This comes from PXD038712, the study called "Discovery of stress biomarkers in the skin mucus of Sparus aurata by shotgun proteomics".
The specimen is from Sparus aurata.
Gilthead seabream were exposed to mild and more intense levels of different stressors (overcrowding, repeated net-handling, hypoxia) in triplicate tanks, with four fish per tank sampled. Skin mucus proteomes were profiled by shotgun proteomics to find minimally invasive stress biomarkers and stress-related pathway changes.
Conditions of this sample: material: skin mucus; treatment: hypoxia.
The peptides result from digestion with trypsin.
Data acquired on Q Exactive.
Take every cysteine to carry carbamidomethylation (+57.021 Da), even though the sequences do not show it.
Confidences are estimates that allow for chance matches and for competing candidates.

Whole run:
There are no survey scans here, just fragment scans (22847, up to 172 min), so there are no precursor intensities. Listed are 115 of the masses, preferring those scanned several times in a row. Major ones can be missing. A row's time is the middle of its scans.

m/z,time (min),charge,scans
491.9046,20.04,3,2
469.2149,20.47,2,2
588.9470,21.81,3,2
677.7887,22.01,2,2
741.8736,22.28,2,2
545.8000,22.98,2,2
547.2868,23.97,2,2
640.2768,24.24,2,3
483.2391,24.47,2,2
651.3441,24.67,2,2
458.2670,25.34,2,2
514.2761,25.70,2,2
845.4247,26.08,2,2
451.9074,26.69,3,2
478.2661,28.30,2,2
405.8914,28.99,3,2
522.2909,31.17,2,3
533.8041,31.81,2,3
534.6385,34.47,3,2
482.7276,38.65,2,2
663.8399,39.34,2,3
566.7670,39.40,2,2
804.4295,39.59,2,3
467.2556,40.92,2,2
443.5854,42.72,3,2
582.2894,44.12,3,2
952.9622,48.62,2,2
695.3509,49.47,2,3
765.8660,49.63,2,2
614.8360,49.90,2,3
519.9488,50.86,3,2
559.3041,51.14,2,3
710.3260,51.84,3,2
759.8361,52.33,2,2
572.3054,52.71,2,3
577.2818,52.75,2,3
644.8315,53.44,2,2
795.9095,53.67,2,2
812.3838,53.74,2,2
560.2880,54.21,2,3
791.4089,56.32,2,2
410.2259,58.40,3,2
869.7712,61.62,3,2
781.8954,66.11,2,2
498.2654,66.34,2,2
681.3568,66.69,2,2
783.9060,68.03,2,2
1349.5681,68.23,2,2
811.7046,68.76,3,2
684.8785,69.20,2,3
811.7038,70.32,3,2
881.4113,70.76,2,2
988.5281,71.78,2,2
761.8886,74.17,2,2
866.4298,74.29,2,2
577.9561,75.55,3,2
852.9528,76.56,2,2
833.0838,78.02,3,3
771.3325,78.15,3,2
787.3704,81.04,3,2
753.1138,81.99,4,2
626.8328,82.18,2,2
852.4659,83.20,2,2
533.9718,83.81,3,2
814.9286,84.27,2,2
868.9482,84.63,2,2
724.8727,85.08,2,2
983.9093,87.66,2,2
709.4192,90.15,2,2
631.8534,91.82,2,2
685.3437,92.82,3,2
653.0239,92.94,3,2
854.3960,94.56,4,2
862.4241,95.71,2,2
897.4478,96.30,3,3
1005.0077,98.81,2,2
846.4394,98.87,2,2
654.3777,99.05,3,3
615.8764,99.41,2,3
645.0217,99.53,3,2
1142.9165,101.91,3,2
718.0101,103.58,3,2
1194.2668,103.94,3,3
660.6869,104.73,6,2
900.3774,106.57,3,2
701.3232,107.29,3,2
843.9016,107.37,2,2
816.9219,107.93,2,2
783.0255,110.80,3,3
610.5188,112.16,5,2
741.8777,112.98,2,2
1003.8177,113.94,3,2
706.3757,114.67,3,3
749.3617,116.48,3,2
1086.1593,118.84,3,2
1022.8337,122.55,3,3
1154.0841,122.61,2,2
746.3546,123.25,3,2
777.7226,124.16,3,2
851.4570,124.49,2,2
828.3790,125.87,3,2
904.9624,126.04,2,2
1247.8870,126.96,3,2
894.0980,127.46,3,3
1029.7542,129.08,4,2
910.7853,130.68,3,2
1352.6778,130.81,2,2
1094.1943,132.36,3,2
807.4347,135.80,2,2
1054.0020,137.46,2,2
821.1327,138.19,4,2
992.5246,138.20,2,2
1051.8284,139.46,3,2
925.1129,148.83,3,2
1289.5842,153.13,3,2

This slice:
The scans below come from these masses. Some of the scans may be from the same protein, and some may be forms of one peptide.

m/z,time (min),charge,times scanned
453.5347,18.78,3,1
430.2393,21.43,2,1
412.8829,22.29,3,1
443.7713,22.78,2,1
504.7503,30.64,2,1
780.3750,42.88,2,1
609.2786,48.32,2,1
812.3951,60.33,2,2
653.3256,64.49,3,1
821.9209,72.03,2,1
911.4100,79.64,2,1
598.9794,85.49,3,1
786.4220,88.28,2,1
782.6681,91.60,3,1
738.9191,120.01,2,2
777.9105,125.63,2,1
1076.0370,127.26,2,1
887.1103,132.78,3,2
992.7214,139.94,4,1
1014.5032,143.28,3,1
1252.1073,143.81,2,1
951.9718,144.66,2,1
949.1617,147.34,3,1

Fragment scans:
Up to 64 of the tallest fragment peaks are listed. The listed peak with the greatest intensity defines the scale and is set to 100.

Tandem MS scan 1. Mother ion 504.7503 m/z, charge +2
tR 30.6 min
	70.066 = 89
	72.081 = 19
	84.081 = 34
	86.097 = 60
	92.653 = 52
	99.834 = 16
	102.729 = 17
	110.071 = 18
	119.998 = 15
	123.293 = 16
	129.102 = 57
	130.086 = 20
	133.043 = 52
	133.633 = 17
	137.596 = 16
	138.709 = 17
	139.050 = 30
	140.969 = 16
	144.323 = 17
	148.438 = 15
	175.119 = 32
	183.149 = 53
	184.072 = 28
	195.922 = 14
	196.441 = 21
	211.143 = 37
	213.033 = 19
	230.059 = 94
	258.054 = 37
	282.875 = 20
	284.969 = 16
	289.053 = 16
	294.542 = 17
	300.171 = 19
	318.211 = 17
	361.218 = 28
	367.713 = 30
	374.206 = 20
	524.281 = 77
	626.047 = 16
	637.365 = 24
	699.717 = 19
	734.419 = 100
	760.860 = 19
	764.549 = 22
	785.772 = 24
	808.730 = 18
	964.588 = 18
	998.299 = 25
Peptide matches:
1. CNPIYVSR (confidence 0.99)
Protein: Protein-glutamine gamma-glutamyltransferase 2 (A0A671URP0)
Ions assigned:
immonium P	70.066
immonium V	72.081
immonium L/I	86.097
a1	133.043
y1	175.119
b2-NH3	258.054
y3	361.218
y6++	367.713
int(PIY)	374.206
y4	524.281
y5	637.365
y6	734.419

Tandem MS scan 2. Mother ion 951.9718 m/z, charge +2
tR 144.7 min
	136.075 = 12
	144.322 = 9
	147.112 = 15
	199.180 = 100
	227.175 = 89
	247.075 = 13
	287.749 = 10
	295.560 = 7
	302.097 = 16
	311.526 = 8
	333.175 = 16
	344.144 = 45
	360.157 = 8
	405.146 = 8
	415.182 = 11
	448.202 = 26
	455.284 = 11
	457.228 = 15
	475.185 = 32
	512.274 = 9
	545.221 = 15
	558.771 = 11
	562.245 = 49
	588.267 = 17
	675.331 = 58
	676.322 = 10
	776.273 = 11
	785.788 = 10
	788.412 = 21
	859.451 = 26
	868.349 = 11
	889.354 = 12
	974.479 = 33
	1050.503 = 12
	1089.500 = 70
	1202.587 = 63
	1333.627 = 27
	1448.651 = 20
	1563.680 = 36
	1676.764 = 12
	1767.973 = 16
Peptide matches:
1. LLLDDMLDDAILNDGEK (confidence 0.99)
Protein: Caspase a (LOC115594230, A0A671UXN2)
Ions assigned:
y1	147.112
a2	199.180
b2	227.175
int(DM)	247.075
int(DDA)	302.097
y3	333.175
int(LDD)	344.144
int(DML)	360.157
int(LDDA)	415.182
y4	448.202
b4	455.284
int(LLDD)	457.228
int(LDDM)	475.185
y5-NH3	545.221
y5	562.245
y6	675.331
y7	788.412
y8	859.451
y9	974.479
y10	1089.500
y11	1202.587
y12	1333.627
y13	1448.651
y14	1563.680
y15	1676.764

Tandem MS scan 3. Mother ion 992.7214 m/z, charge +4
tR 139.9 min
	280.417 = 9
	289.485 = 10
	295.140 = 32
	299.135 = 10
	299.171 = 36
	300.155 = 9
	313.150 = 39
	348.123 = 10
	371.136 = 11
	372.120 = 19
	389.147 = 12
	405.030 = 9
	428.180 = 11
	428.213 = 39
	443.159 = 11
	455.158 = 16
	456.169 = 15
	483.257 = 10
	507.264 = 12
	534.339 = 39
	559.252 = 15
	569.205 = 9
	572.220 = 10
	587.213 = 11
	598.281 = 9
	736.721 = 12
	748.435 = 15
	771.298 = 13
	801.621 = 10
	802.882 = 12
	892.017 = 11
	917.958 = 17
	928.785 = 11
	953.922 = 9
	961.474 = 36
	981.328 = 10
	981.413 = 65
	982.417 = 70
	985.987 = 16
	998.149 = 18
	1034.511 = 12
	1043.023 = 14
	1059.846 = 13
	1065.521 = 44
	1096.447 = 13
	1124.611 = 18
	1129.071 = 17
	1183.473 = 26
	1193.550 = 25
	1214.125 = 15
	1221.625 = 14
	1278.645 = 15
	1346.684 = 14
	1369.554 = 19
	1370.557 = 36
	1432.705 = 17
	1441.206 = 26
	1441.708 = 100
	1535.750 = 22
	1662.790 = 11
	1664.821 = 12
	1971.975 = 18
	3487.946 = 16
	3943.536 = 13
Peptide matches:
1. AVQEMTDPSQPNDEGITALHNAICGGHYNVVDFLVR (confidence 0.90)
Protein: Protein phosphatase 1, regulatory subunit 13 like (ppp1r13l, A0A671XLK4)
Ions assigned:
b3	299.171
b4	428.213
y4	534.339
b5	559.252
y6	748.435
y25+++	928.785
y17++	985.987
y9	1124.611
y26-NH3++	1432.705
y26++	1441.206
y13	1535.750
Another precursor seems to contribute: FKEPPAFGPMCDLLWSDPGEDYGSEK (3+), giving y9 981.413, y10 1096.447, y11 1183.473, y12 1369.554

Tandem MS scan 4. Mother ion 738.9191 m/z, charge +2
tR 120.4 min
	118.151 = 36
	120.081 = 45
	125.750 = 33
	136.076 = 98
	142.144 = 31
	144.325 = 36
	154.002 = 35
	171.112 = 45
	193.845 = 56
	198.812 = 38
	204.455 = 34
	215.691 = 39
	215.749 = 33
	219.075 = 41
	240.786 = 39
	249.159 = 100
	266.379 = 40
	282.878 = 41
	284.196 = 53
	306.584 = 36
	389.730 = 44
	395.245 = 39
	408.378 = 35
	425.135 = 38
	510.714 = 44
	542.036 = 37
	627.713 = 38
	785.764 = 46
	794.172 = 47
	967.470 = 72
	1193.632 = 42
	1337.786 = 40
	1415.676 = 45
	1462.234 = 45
Peptide matches:
1. VALLITNIEFTDK (confidence 0.90)
Protein: Caspase a (LOC115594230, A0A671UXN2)
Ions assigned:
immonium F	120.081
b2	171.112
b3	284.196
y8	967.470
y10	1193.632

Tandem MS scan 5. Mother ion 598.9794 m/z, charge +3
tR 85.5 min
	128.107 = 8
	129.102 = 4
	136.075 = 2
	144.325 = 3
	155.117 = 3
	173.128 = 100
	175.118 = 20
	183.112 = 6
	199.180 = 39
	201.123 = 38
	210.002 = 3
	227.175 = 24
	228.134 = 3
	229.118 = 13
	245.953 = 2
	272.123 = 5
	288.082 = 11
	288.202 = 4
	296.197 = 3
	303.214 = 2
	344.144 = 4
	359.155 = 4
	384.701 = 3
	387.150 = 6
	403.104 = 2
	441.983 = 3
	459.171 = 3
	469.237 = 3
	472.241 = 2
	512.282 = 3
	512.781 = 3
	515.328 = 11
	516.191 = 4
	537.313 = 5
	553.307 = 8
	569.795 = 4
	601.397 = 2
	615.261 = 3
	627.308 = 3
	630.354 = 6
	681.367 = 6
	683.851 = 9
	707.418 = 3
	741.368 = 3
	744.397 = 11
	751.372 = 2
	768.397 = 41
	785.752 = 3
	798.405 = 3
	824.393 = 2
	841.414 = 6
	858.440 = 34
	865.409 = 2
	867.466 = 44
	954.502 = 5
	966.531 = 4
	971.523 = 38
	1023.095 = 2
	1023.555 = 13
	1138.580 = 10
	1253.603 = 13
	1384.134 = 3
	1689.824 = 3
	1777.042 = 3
Peptide matches:
1. SILDLDDGVVSQSYKR (confidence 0.75)
Ions assigned:
immonium Y	136.075
a2	173.128
y1	175.118
b2-H2O	183.112
int(IL-CO)	199.180
b2	201.123
int(IL)	227.175
int(LD)	229.118
int(DGV)	272.123
int(DDG)	288.082
b3-H2O	296.197
y2	303.214
int(DLD)	344.144
y6++	384.701
int(DDGV)	387.150
int(DLDD)	459.171
y9++	512.282
y9++ 13C	512.781
y4	553.307
y10++	569.795
y11++	627.308
y5	681.367
y12++	683.851
y13++	741.368
y6-NH3	751.372
y6	768.397
y7	867.466
y8	966.531
y9	1023.555
y10	1138.580
y11	1253.603

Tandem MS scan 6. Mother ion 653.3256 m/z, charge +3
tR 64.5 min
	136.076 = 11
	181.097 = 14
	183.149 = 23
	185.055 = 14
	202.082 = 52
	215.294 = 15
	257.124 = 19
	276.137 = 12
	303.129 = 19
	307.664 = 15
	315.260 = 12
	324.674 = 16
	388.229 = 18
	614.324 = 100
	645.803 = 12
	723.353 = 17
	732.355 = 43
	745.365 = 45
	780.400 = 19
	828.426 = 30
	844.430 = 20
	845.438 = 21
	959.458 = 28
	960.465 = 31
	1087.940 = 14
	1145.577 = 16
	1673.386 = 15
Peptide matches:
1. SNTPISVDGKDVMPEVNR (confidence 0.90)
Protein: Glucose-6-phosphate isomerase (GPI, A0A671TGH4)
Ions assigned:
b2-NH3	185.055
b2	202.082
b3	303.129
y5++	307.664
y3	388.229
y5	614.324
y13++	723.353
y6	745.365
y15++	828.426
y7	844.430
y7 13C	845.438
y8	959.458
y8 13C	960.465

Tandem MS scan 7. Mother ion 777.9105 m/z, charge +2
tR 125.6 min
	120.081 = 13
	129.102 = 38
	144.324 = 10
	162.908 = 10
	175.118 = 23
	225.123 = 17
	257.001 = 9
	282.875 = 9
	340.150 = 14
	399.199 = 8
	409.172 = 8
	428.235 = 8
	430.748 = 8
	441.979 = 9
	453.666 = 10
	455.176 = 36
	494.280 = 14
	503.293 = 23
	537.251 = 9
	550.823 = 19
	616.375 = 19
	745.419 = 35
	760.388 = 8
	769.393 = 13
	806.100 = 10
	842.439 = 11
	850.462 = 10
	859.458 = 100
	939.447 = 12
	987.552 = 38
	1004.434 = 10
Peptide matches:
1. (pyro)-QLDDLKNELSQLR (confidence 0.99)
Protein: Large ribosomal subunit protein uL29 (RPL35, A0A671U4S3)
Ions assigned:
y1	175.118
b2	225.123
b3	340.150
b4	455.176
y8++	494.280
y4	503.293
y9++	550.823
y5	616.375
y6	745.419
parent-NH3++	769.393
y7-NH3	842.439
y7	859.458
b8	939.447
y8	987.552

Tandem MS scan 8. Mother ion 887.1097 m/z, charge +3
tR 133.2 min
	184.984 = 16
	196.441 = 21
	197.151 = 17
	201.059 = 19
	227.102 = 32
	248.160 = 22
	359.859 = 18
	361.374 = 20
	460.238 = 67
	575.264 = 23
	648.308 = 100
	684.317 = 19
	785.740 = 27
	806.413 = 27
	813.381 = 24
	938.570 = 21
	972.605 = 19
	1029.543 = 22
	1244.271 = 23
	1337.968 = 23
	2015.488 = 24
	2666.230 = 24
Peptide matches:
1. RDNYVPEISALDQELIEVDPDTK (confidence 0.60)
Protein: Small ribosomal subunit protein eS17 (LOC115579804, A0A671U8A4), if the peptide is right
Ions assigned:
y2	248.160
y4	460.238
y5	575.264
b5	648.308
y9	1029.543

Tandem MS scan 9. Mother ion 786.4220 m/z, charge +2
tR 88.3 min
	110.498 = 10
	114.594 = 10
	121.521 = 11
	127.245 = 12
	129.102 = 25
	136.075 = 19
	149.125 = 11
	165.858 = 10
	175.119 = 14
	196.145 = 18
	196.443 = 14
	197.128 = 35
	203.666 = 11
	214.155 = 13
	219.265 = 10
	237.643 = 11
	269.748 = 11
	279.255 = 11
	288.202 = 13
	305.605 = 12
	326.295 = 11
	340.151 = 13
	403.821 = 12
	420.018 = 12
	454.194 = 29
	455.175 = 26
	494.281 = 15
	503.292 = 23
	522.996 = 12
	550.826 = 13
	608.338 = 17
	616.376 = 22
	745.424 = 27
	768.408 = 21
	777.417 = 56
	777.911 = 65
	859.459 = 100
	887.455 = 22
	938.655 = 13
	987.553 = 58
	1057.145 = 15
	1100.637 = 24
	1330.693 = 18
Against scan 7, this peptide measures about 17.02 Da heavier. Recurring here: scan 7's y1, y4, y5, y6, y7, y8, y8++ and y9++.
Peptide matches:
1. QLDDLKNELSQLR (confidence 0.99)
Protein: Large ribosomal subunit protein uL29 (RPL35, A0A671U4S3)
Ions assigned:
y1	175.119
a2	214.155
y2	288.202
b3-NH3	340.151
b4-H2O	454.194
b4-NH3	455.175
y8++	494.281
y4	503.292
y9++	550.826
y10++	608.338
y5	616.376
y6	745.424
parent-H2O++	777.417
parent-NH3++	777.911
y7	859.459
y8	987.553
y9	1100.637
y11	1330.693

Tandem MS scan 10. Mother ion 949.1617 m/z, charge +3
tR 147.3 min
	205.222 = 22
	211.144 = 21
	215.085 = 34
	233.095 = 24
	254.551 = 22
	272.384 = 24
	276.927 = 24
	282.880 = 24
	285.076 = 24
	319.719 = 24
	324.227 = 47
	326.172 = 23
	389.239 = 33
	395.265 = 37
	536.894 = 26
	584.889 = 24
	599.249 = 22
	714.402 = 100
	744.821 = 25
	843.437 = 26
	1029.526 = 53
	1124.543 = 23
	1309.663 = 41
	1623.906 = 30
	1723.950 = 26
Peptide matches:
1. MTLPLIAITYLDQTNQWEPEVIEK (confidence 0.60)
Protein: Complement C3-like (LOC115582832, A0A671XQY0), if the peptide is right
Ions assigned:
b2-H2O	215.085
b2	233.095
int(LPL)	324.227
int(PEV)	326.172
y3	389.239
int(PLIA)	395.265
y6	714.402
y7	843.437
y8	1029.526

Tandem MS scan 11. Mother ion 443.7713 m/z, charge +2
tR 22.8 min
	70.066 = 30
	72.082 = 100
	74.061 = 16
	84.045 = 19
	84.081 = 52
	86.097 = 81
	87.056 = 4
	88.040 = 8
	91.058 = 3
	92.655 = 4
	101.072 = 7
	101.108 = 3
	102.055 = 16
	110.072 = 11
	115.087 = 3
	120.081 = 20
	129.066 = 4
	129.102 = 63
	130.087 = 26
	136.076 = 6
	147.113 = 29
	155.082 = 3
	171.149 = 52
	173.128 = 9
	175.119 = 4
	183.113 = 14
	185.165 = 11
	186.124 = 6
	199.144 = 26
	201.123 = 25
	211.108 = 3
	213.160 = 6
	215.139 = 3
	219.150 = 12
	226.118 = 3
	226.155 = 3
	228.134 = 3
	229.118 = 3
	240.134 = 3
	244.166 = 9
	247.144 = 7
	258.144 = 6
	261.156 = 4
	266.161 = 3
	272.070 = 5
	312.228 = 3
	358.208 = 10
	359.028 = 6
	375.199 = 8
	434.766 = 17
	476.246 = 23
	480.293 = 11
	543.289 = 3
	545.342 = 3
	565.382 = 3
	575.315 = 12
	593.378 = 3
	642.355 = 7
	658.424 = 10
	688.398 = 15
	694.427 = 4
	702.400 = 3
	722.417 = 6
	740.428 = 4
Peptide matches:
1. VVIVTGGNK (confidence 0.99)
Protein: carbonyl reductase (NADPH) (K7P680)
Ions assigned:
immonium V	72.082
immonium T	74.061
immonium K-NH3	84.081
immonium L/I	86.097
immonium N	87.056
immonium K	101.108
y1-H2O	129.102
y1-NH3	130.087
y1	147.113
a2	171.149
int(VT-CO)	173.128
int(VT-H2O)	183.113
int(VI-CO)	185.165
b2	199.144
int(VT)	201.123
int(VI)	213.160
int(VTG-H2O)	240.134
int(VTG)	258.144
y2	261.156
b3	312.228
y4	375.199
parent-H2O++	434.766
y5	476.246
y6	575.315
y7	688.398
b8-H2O	722.417
b8	740.428

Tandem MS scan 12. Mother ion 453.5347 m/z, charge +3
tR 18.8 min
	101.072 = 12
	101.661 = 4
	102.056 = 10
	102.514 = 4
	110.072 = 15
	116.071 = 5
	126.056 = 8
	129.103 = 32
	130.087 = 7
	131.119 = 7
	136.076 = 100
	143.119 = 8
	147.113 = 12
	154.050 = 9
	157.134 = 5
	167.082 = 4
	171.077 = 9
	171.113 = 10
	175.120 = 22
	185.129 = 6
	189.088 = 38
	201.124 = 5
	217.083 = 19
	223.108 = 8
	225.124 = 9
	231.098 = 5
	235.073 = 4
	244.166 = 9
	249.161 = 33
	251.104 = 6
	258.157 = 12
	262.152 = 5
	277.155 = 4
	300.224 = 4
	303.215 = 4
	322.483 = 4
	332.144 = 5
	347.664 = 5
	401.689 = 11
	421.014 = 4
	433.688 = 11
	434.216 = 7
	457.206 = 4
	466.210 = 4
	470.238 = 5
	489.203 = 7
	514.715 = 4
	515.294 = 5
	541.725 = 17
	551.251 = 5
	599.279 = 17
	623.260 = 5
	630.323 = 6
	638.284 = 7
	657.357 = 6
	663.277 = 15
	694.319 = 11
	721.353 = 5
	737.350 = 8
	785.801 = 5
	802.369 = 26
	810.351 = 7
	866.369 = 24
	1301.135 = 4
Peptide matches:
1. IYSEGDDEM(ox)KR (confidence 0.99)
Protein: Calcyclin-binding protein (CACYBP, A0A671WWG4)
Ions assigned:
immonium E	102.056
immonium Y	136.076
y1	175.120
a2	249.161
b2	277.155
y2	303.215
y5++	347.664
y7-CH4SO++	401.689
y7++	433.688
y8-H2O++	489.203
y4-CH4SO	515.294
y9++	541.725
y10++	623.260
y5-CH4SO	630.323
y5	694.319
y7-CH4SO	802.369
y7	866.369

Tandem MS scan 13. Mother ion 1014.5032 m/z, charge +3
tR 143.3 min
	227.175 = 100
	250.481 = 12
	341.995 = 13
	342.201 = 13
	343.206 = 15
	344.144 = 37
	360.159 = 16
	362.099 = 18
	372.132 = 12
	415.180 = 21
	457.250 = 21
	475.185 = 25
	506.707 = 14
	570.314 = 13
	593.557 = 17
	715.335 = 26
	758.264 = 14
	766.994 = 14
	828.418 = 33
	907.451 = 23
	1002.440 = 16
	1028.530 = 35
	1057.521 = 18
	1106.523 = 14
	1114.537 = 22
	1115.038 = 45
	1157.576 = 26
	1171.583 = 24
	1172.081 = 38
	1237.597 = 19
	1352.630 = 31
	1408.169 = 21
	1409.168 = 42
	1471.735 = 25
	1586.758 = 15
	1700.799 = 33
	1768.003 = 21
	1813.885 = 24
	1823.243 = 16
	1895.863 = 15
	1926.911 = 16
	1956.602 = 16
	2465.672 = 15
Relative to scan 2, the neutral mass is about 1138.56 Da heavier. The peaks in common include scan 2's b2. Moved by the same mass: that scan's y3 to 1471.735 (y13 here), y4 to 1586.758 (y14 here), y5 to 1700.799 (y15 here), y6 to 1813.885 (y16 here).
Peptide matches:
1. LLLDDMLDDAILNDGEKESILEENPAR (confidence 0.99)
Protein: Caspase a (LOC115594230, A0A671UXN2)
Ions assigned:
b2	227.175
int(LLD)	342.201
y3	343.206
int(LDD)	344.144
int(DML)	360.159
int(DDM)	362.099
int(LDDA)	415.180
y4	457.250
int(LDDM)	475.185
b5	570.314
y6	715.335
y7	828.418
y16++	907.451
y9	1028.530
y20++	1114.537
y20++ 13C	1115.038
y10	1157.576
y25++	1408.169
y13	1471.735
y14	1586.758
y15	1700.799
y16	1813.885

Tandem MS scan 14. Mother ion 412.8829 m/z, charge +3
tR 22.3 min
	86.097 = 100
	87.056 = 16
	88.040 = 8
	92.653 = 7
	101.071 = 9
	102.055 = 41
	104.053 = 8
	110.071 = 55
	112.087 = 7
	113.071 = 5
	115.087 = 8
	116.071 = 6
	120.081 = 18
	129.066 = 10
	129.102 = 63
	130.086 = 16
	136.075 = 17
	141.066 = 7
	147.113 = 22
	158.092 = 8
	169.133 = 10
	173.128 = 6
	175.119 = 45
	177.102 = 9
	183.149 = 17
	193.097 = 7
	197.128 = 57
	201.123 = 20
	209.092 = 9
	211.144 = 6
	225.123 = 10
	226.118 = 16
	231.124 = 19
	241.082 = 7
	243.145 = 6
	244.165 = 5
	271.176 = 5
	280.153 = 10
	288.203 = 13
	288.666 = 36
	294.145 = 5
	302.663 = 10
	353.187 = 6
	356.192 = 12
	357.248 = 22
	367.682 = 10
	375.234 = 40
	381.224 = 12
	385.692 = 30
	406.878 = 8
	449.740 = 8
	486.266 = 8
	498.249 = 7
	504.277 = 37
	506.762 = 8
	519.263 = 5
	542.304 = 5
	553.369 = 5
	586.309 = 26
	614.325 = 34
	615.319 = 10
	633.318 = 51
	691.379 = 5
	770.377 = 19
Peptide matches:
1. (pyro)-QLNKHEESLR (confidence 0.99)
Protein: Large ribosomal subunit protein uL29 (RPL35, A0A671U4S3)
Ions assigned:
immonium L/I	86.097
immonium N	87.056
immonium Q	101.071
immonium E	102.055
immonium H	110.071
immonium R-NH3	112.087
y1-NH3	158.092
int(SL-CO)	173.128
y1	175.119
a2	197.128
int(SL)	201.123
b2	225.123
int(NK)	243.145
y2-NH3	271.176
y2	288.203
b5++	302.663
y3	375.234
y6++	385.692
parent-H2O+++	406.878
y7++	449.740
y4-H2O	486.266
y8-NH3++	498.249
y4	504.277
y8++	506.762
b5-H2O	586.309
y5	633.318
y6	770.377

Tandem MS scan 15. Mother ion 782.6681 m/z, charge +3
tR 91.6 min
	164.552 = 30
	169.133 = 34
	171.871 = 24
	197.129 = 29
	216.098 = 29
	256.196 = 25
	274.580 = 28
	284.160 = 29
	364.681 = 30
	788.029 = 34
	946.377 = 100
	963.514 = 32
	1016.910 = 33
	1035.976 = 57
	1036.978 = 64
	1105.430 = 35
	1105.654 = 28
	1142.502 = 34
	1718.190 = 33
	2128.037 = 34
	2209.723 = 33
Peptide matches:
1. DCCLDGIRDVPVSYTCEMR (confidence 0.60)
Protein: Complement C3-like (LOC115582832, A0A671XQY0), if the peptide is right
Ions assigned:
int(PVS)	284.160
y7	946.377
y17++	1035.976
b9	1105.430
y9	1142.502

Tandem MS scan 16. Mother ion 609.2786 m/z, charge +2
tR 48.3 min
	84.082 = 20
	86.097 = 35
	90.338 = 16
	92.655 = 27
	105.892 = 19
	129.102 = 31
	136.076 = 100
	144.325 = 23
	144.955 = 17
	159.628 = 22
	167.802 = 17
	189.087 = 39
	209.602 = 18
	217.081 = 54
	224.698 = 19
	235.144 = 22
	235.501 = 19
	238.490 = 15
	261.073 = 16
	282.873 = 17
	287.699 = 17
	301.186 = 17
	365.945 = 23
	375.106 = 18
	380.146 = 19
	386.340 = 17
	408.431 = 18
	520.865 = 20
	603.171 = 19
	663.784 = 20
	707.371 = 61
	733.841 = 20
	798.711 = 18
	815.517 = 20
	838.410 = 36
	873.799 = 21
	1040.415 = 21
Peptide matches:
1. SEYMVGSYGPK (confidence 0.90)
Protein: Rho GDP-dissociation inhibitor 1 (ARHGDIA, A0A671YPH1)
Ions assigned:
immonium K-NH3	84.082
y1-H2O	129.102
immonium Y	136.076
a2	189.087
b2	217.081
y3	301.186
b3	380.146
y7	707.371
y8	838.410

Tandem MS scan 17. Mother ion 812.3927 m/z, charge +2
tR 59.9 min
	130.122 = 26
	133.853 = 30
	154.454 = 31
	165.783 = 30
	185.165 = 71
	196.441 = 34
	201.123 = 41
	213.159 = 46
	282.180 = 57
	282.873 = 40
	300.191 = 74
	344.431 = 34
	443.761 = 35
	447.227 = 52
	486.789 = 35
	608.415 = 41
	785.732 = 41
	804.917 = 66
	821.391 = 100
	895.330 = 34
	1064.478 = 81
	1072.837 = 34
Peptide matches:
1. VTVM(ox)LDRVAEDM(ox)GR (confidence 0.90)
Protein: MALT paracaspase 2 (malt2, A0A671VKI6)
Ions assigned:
b2	201.123
b3-H2O	282.180
b3	300.191
b4	447.227
y9	1064.478

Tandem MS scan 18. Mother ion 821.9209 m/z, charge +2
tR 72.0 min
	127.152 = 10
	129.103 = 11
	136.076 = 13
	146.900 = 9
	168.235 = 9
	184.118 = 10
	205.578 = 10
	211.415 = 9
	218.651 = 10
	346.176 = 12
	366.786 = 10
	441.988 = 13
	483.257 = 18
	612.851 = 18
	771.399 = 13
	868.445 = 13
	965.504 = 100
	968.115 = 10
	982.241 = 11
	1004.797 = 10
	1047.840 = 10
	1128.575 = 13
Peptide matches:
1. LLQCYPPPEDAALR (confidence 0.90)
Protein: AP-2 complex subunit alpha (AP2A2, A0A671U2W7)
Ions assigned:
immonium Y	136.076
y9++	483.257
y7	771.399
y8	868.445
y9	965.504
y10	1128.575

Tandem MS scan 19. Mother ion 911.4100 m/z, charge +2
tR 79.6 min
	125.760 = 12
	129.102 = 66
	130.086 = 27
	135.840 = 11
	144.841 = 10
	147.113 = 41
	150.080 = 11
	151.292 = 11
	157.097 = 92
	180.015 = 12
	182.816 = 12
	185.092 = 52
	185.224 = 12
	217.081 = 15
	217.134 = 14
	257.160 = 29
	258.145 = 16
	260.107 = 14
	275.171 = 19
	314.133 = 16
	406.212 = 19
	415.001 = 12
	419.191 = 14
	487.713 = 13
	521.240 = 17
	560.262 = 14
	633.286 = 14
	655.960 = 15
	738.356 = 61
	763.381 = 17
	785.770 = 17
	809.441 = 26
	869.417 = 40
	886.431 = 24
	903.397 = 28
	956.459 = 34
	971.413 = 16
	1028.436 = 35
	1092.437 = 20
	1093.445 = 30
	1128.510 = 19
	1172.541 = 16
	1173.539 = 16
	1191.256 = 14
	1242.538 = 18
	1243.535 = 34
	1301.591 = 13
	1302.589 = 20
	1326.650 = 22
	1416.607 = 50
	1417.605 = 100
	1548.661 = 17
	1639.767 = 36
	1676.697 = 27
Peptide matches:
1. RFGYVDFASEEDMQK (confidence 0.99)
Protein: Nucleolin (ncl, A0A671Z3U5)
Ions assigned:
y1-H2O	129.102
y1-NH3	130.086
y1	147.113
y2-H2O	257.160
y2-NH3	258.145
y2	275.171
y3	406.212
y4	521.240
b6	738.356
b8	956.459
b10	1172.541
b10 13C	1173.539
b11	1301.591
b11 13C	1302.589
b12	1416.607

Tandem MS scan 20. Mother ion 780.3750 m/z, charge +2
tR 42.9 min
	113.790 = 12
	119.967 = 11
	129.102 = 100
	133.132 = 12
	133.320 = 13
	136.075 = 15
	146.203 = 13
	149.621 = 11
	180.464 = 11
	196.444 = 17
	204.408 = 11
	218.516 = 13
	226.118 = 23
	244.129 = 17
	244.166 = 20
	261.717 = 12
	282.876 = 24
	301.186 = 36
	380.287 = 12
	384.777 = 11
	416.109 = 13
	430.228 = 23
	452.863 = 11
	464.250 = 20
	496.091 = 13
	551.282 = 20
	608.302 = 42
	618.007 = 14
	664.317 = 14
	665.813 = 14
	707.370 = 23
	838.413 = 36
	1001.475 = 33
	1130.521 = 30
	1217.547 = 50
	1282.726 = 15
Relative to scan 16, the neutral mass is about 342.19 Da heavier. Recurring here: scan 16's y3, y7 and y8.
Peptide matches:
1. VDKSEYMVGSYGPK (confidence 0.99)
Protein: Rho GDP-dissociation inhibitor 1 (ARHGDIA, A0A671YPH1)
Ions assigned:
y1-H2O	129.102
immonium Y	136.075
int(DK)	244.129
y2	244.166
y3	301.186
b4	430.228
y4	464.250
y5	551.282
y6	608.302
y12-H2O++	664.317
y7	707.370
y8	838.413
y9	1001.475
y10	1130.521
y11	1217.547

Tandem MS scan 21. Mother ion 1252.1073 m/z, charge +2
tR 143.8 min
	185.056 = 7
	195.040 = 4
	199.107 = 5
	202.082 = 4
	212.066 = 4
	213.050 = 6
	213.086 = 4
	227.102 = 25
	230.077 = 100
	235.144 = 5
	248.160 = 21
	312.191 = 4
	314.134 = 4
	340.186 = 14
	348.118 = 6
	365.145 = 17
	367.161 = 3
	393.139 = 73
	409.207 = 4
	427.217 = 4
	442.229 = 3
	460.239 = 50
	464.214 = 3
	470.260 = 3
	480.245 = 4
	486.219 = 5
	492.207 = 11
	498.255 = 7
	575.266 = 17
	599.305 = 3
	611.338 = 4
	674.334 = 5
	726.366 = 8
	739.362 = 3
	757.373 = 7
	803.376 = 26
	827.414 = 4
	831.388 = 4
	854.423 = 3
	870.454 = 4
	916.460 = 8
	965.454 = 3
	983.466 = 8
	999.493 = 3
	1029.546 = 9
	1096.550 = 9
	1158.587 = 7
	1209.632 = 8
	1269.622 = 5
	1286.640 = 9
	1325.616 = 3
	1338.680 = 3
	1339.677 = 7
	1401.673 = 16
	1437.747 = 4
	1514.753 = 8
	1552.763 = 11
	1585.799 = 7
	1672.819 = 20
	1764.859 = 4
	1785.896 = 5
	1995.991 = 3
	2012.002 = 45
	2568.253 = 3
Peptide matches:
1. DNYVPEISALDQELIEVDPDTK (confidence 0.99)
Protein: Small ribosomal subunit protein eS17 (LOC115579804, A0A671U8A4)
Ions assigned:
int(PE-CO)	199.107
a2	202.082
b2-H2O	212.066
b2-NH3	213.050
int(DP)	213.086
int(PE)	227.102
b2	230.077
y2	248.160
int(PDT)	314.134
int(PEI)	340.186
a3	365.145
b3	393.139
int(PEIS)	427.217
y4-H2O	442.229
y4	460.239
a4	464.214
int(LDQE)	486.219
b4	492.207
int(PEISA)	498.255
y5	575.266
int(PEISAL)	611.338
y6	674.334
y7	803.376
b7	831.388
y8	916.460
y9	1029.546
y10	1158.587
y11-NH3	1269.622
y11	1286.640
y12	1401.673
y13	1514.753
y14	1585.799
y15	1672.819
y16	1785.896
y18	2012.002

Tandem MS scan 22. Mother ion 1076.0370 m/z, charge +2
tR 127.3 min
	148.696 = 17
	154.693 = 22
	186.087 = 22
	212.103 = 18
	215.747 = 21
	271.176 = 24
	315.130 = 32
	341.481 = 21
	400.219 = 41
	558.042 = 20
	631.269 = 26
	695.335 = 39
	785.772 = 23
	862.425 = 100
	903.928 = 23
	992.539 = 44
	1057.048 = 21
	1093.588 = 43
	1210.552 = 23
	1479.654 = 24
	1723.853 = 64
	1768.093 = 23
Peptide matches:
1. GAGIEPGPDTYTALLNAYAEK (confidence 0.90)
Protein: Leucine rich pentatricopeptide repeat containing (LRPPRC, A0A671YBL8)
Ions assigned:
b3	186.087
int(PGPDTY)	631.269
y6	695.335
y16++	862.425
y9	992.539
y10	1093.588
y16	1723.853

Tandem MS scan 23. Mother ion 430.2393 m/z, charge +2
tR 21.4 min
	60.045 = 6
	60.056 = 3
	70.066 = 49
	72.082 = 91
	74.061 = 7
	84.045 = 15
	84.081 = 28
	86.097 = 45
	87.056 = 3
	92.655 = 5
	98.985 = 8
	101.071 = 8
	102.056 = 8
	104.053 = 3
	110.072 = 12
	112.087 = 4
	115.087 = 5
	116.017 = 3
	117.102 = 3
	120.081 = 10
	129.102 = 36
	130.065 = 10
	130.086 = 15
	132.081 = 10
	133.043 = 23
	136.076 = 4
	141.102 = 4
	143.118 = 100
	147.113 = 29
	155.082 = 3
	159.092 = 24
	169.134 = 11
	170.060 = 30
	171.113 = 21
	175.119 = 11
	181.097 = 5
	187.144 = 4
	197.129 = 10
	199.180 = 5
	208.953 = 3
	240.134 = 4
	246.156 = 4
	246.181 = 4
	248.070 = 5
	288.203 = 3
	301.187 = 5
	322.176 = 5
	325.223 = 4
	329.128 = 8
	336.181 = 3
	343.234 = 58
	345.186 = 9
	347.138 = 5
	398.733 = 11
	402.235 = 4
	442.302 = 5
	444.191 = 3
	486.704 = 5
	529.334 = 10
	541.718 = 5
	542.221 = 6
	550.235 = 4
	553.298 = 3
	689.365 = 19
Peptide matches:
1. AVCSVPVK (confidence 0.99)
Protein: Uncharacterized LOC115591284 (LOC115591284, A0A671UTC1)
Ions assigned:
immonium S	60.045
immonium P	70.066
immonium V	72.082
immonium K-NH3	84.081
y1-H2O	129.102
y1-NH3	130.086
immonium C(cam)	133.043
a2	143.118
y1	147.113
int(VP-CO)	169.134
b2	171.113
int(VP)	197.129
y2	246.181
int(CS)	248.070
y3-H2O	325.223
int(VCS-H2O)	329.128
y6-H2O++	336.181
y3	343.234
y6++	345.186
int(VCS)	347.138
y4	442.302
int(CSVP)	444.191
y5	529.334
y6	689.365

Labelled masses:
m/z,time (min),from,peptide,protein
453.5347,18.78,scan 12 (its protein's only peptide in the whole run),IYSEGDDEM(ox)KR,CACYBP (rests on one peptide)
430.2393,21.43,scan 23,AVCSVPVK,Uncharacterized LOC115591284 (A0A671UTC1)
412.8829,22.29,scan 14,(pyro)-QLNKHEESLR,RPL35
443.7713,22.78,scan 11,VVIVTGGNK,carbonyl reductase (NADPH) (K7P680)
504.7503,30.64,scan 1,CNPIYVSR,Protein-glutamine gamma-glutamyltransferase 2 (A0A671URP0)
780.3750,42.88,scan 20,VDKSEYMVGSYGPK,ARHGDIA
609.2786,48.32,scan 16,SEYMVGSYGPK,ARHGDIA
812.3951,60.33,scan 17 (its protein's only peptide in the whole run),VTVM(ox)LDRVAEDM(ox)GR,malt2 (rests on one peptide)
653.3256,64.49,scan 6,SNTPISVDGKDVMPEVNR,GPI
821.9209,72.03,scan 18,LLQCYPPPEDAALR,AP2A2
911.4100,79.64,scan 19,RFGYVDFASEEDMQK,ncl
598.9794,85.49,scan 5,SILDLDDGVVSQSYKR (uncertain),-
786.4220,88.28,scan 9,QLDDLKNELSQLR,RPL35
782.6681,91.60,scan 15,DCCLDGIRDVPVSYTCEMR (uncertain),"Complement C3-like (A0A671XQY0), if the peptide is right"
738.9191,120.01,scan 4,VALLITNIEFTDK,Caspase a (A0A671UXN2)
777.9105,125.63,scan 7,(pyro)-QLDDLKNELSQLR,RPL35
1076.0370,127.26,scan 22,GAGIEPGPDTYTALLNAYAEK,LRPPRC
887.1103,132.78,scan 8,RDNYVPEISALDQELIEVDPDTK (uncertain),"Small ribosomal subunit protein eS17 (A0A671U8A4), if the peptide is right"
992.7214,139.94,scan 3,AVQEMTDPSQPNDEGITALHNAICGGHYNVVDFLVR,ppp1r13l
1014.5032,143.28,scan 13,LLLDDMLDDAILNDGEKESILEENPAR,Caspase a (A0A671UXN2)
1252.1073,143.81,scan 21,DNYVPEISALDQELIEVDPDTK,Small ribosomal subunit protein eS17 (A0A671U8A4)
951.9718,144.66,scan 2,LLLDDMLDDAILNDGEK,Caspase a (A0A671UXN2)
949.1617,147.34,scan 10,MTLPLIAITYLDQTNQWEPEVIEK (uncertain),"Complement C3-like (A0A671XQY0), if the peptide is right"

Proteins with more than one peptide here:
- Scans 2, 4 and 13: 3 peptides of Caspase a (LOC115594230, A0A671UXN2). These scans cover residues 24-50 and 146-158 of its 403 residues.
- Scans 7, 9 and 14: 2 peptides of Large ribosomal subunit protein uL29 (RPL35, A0A671U4S3). These scans cover residues 20-32 and 94-103 of its 123 residues.
- Scans 16 and 20: 2 peptides of Rho GDP-dissociation inhibitor 1 (ARHGDIA, A0A671YPH1). These scans cover residues 139-152 of its 204 residues.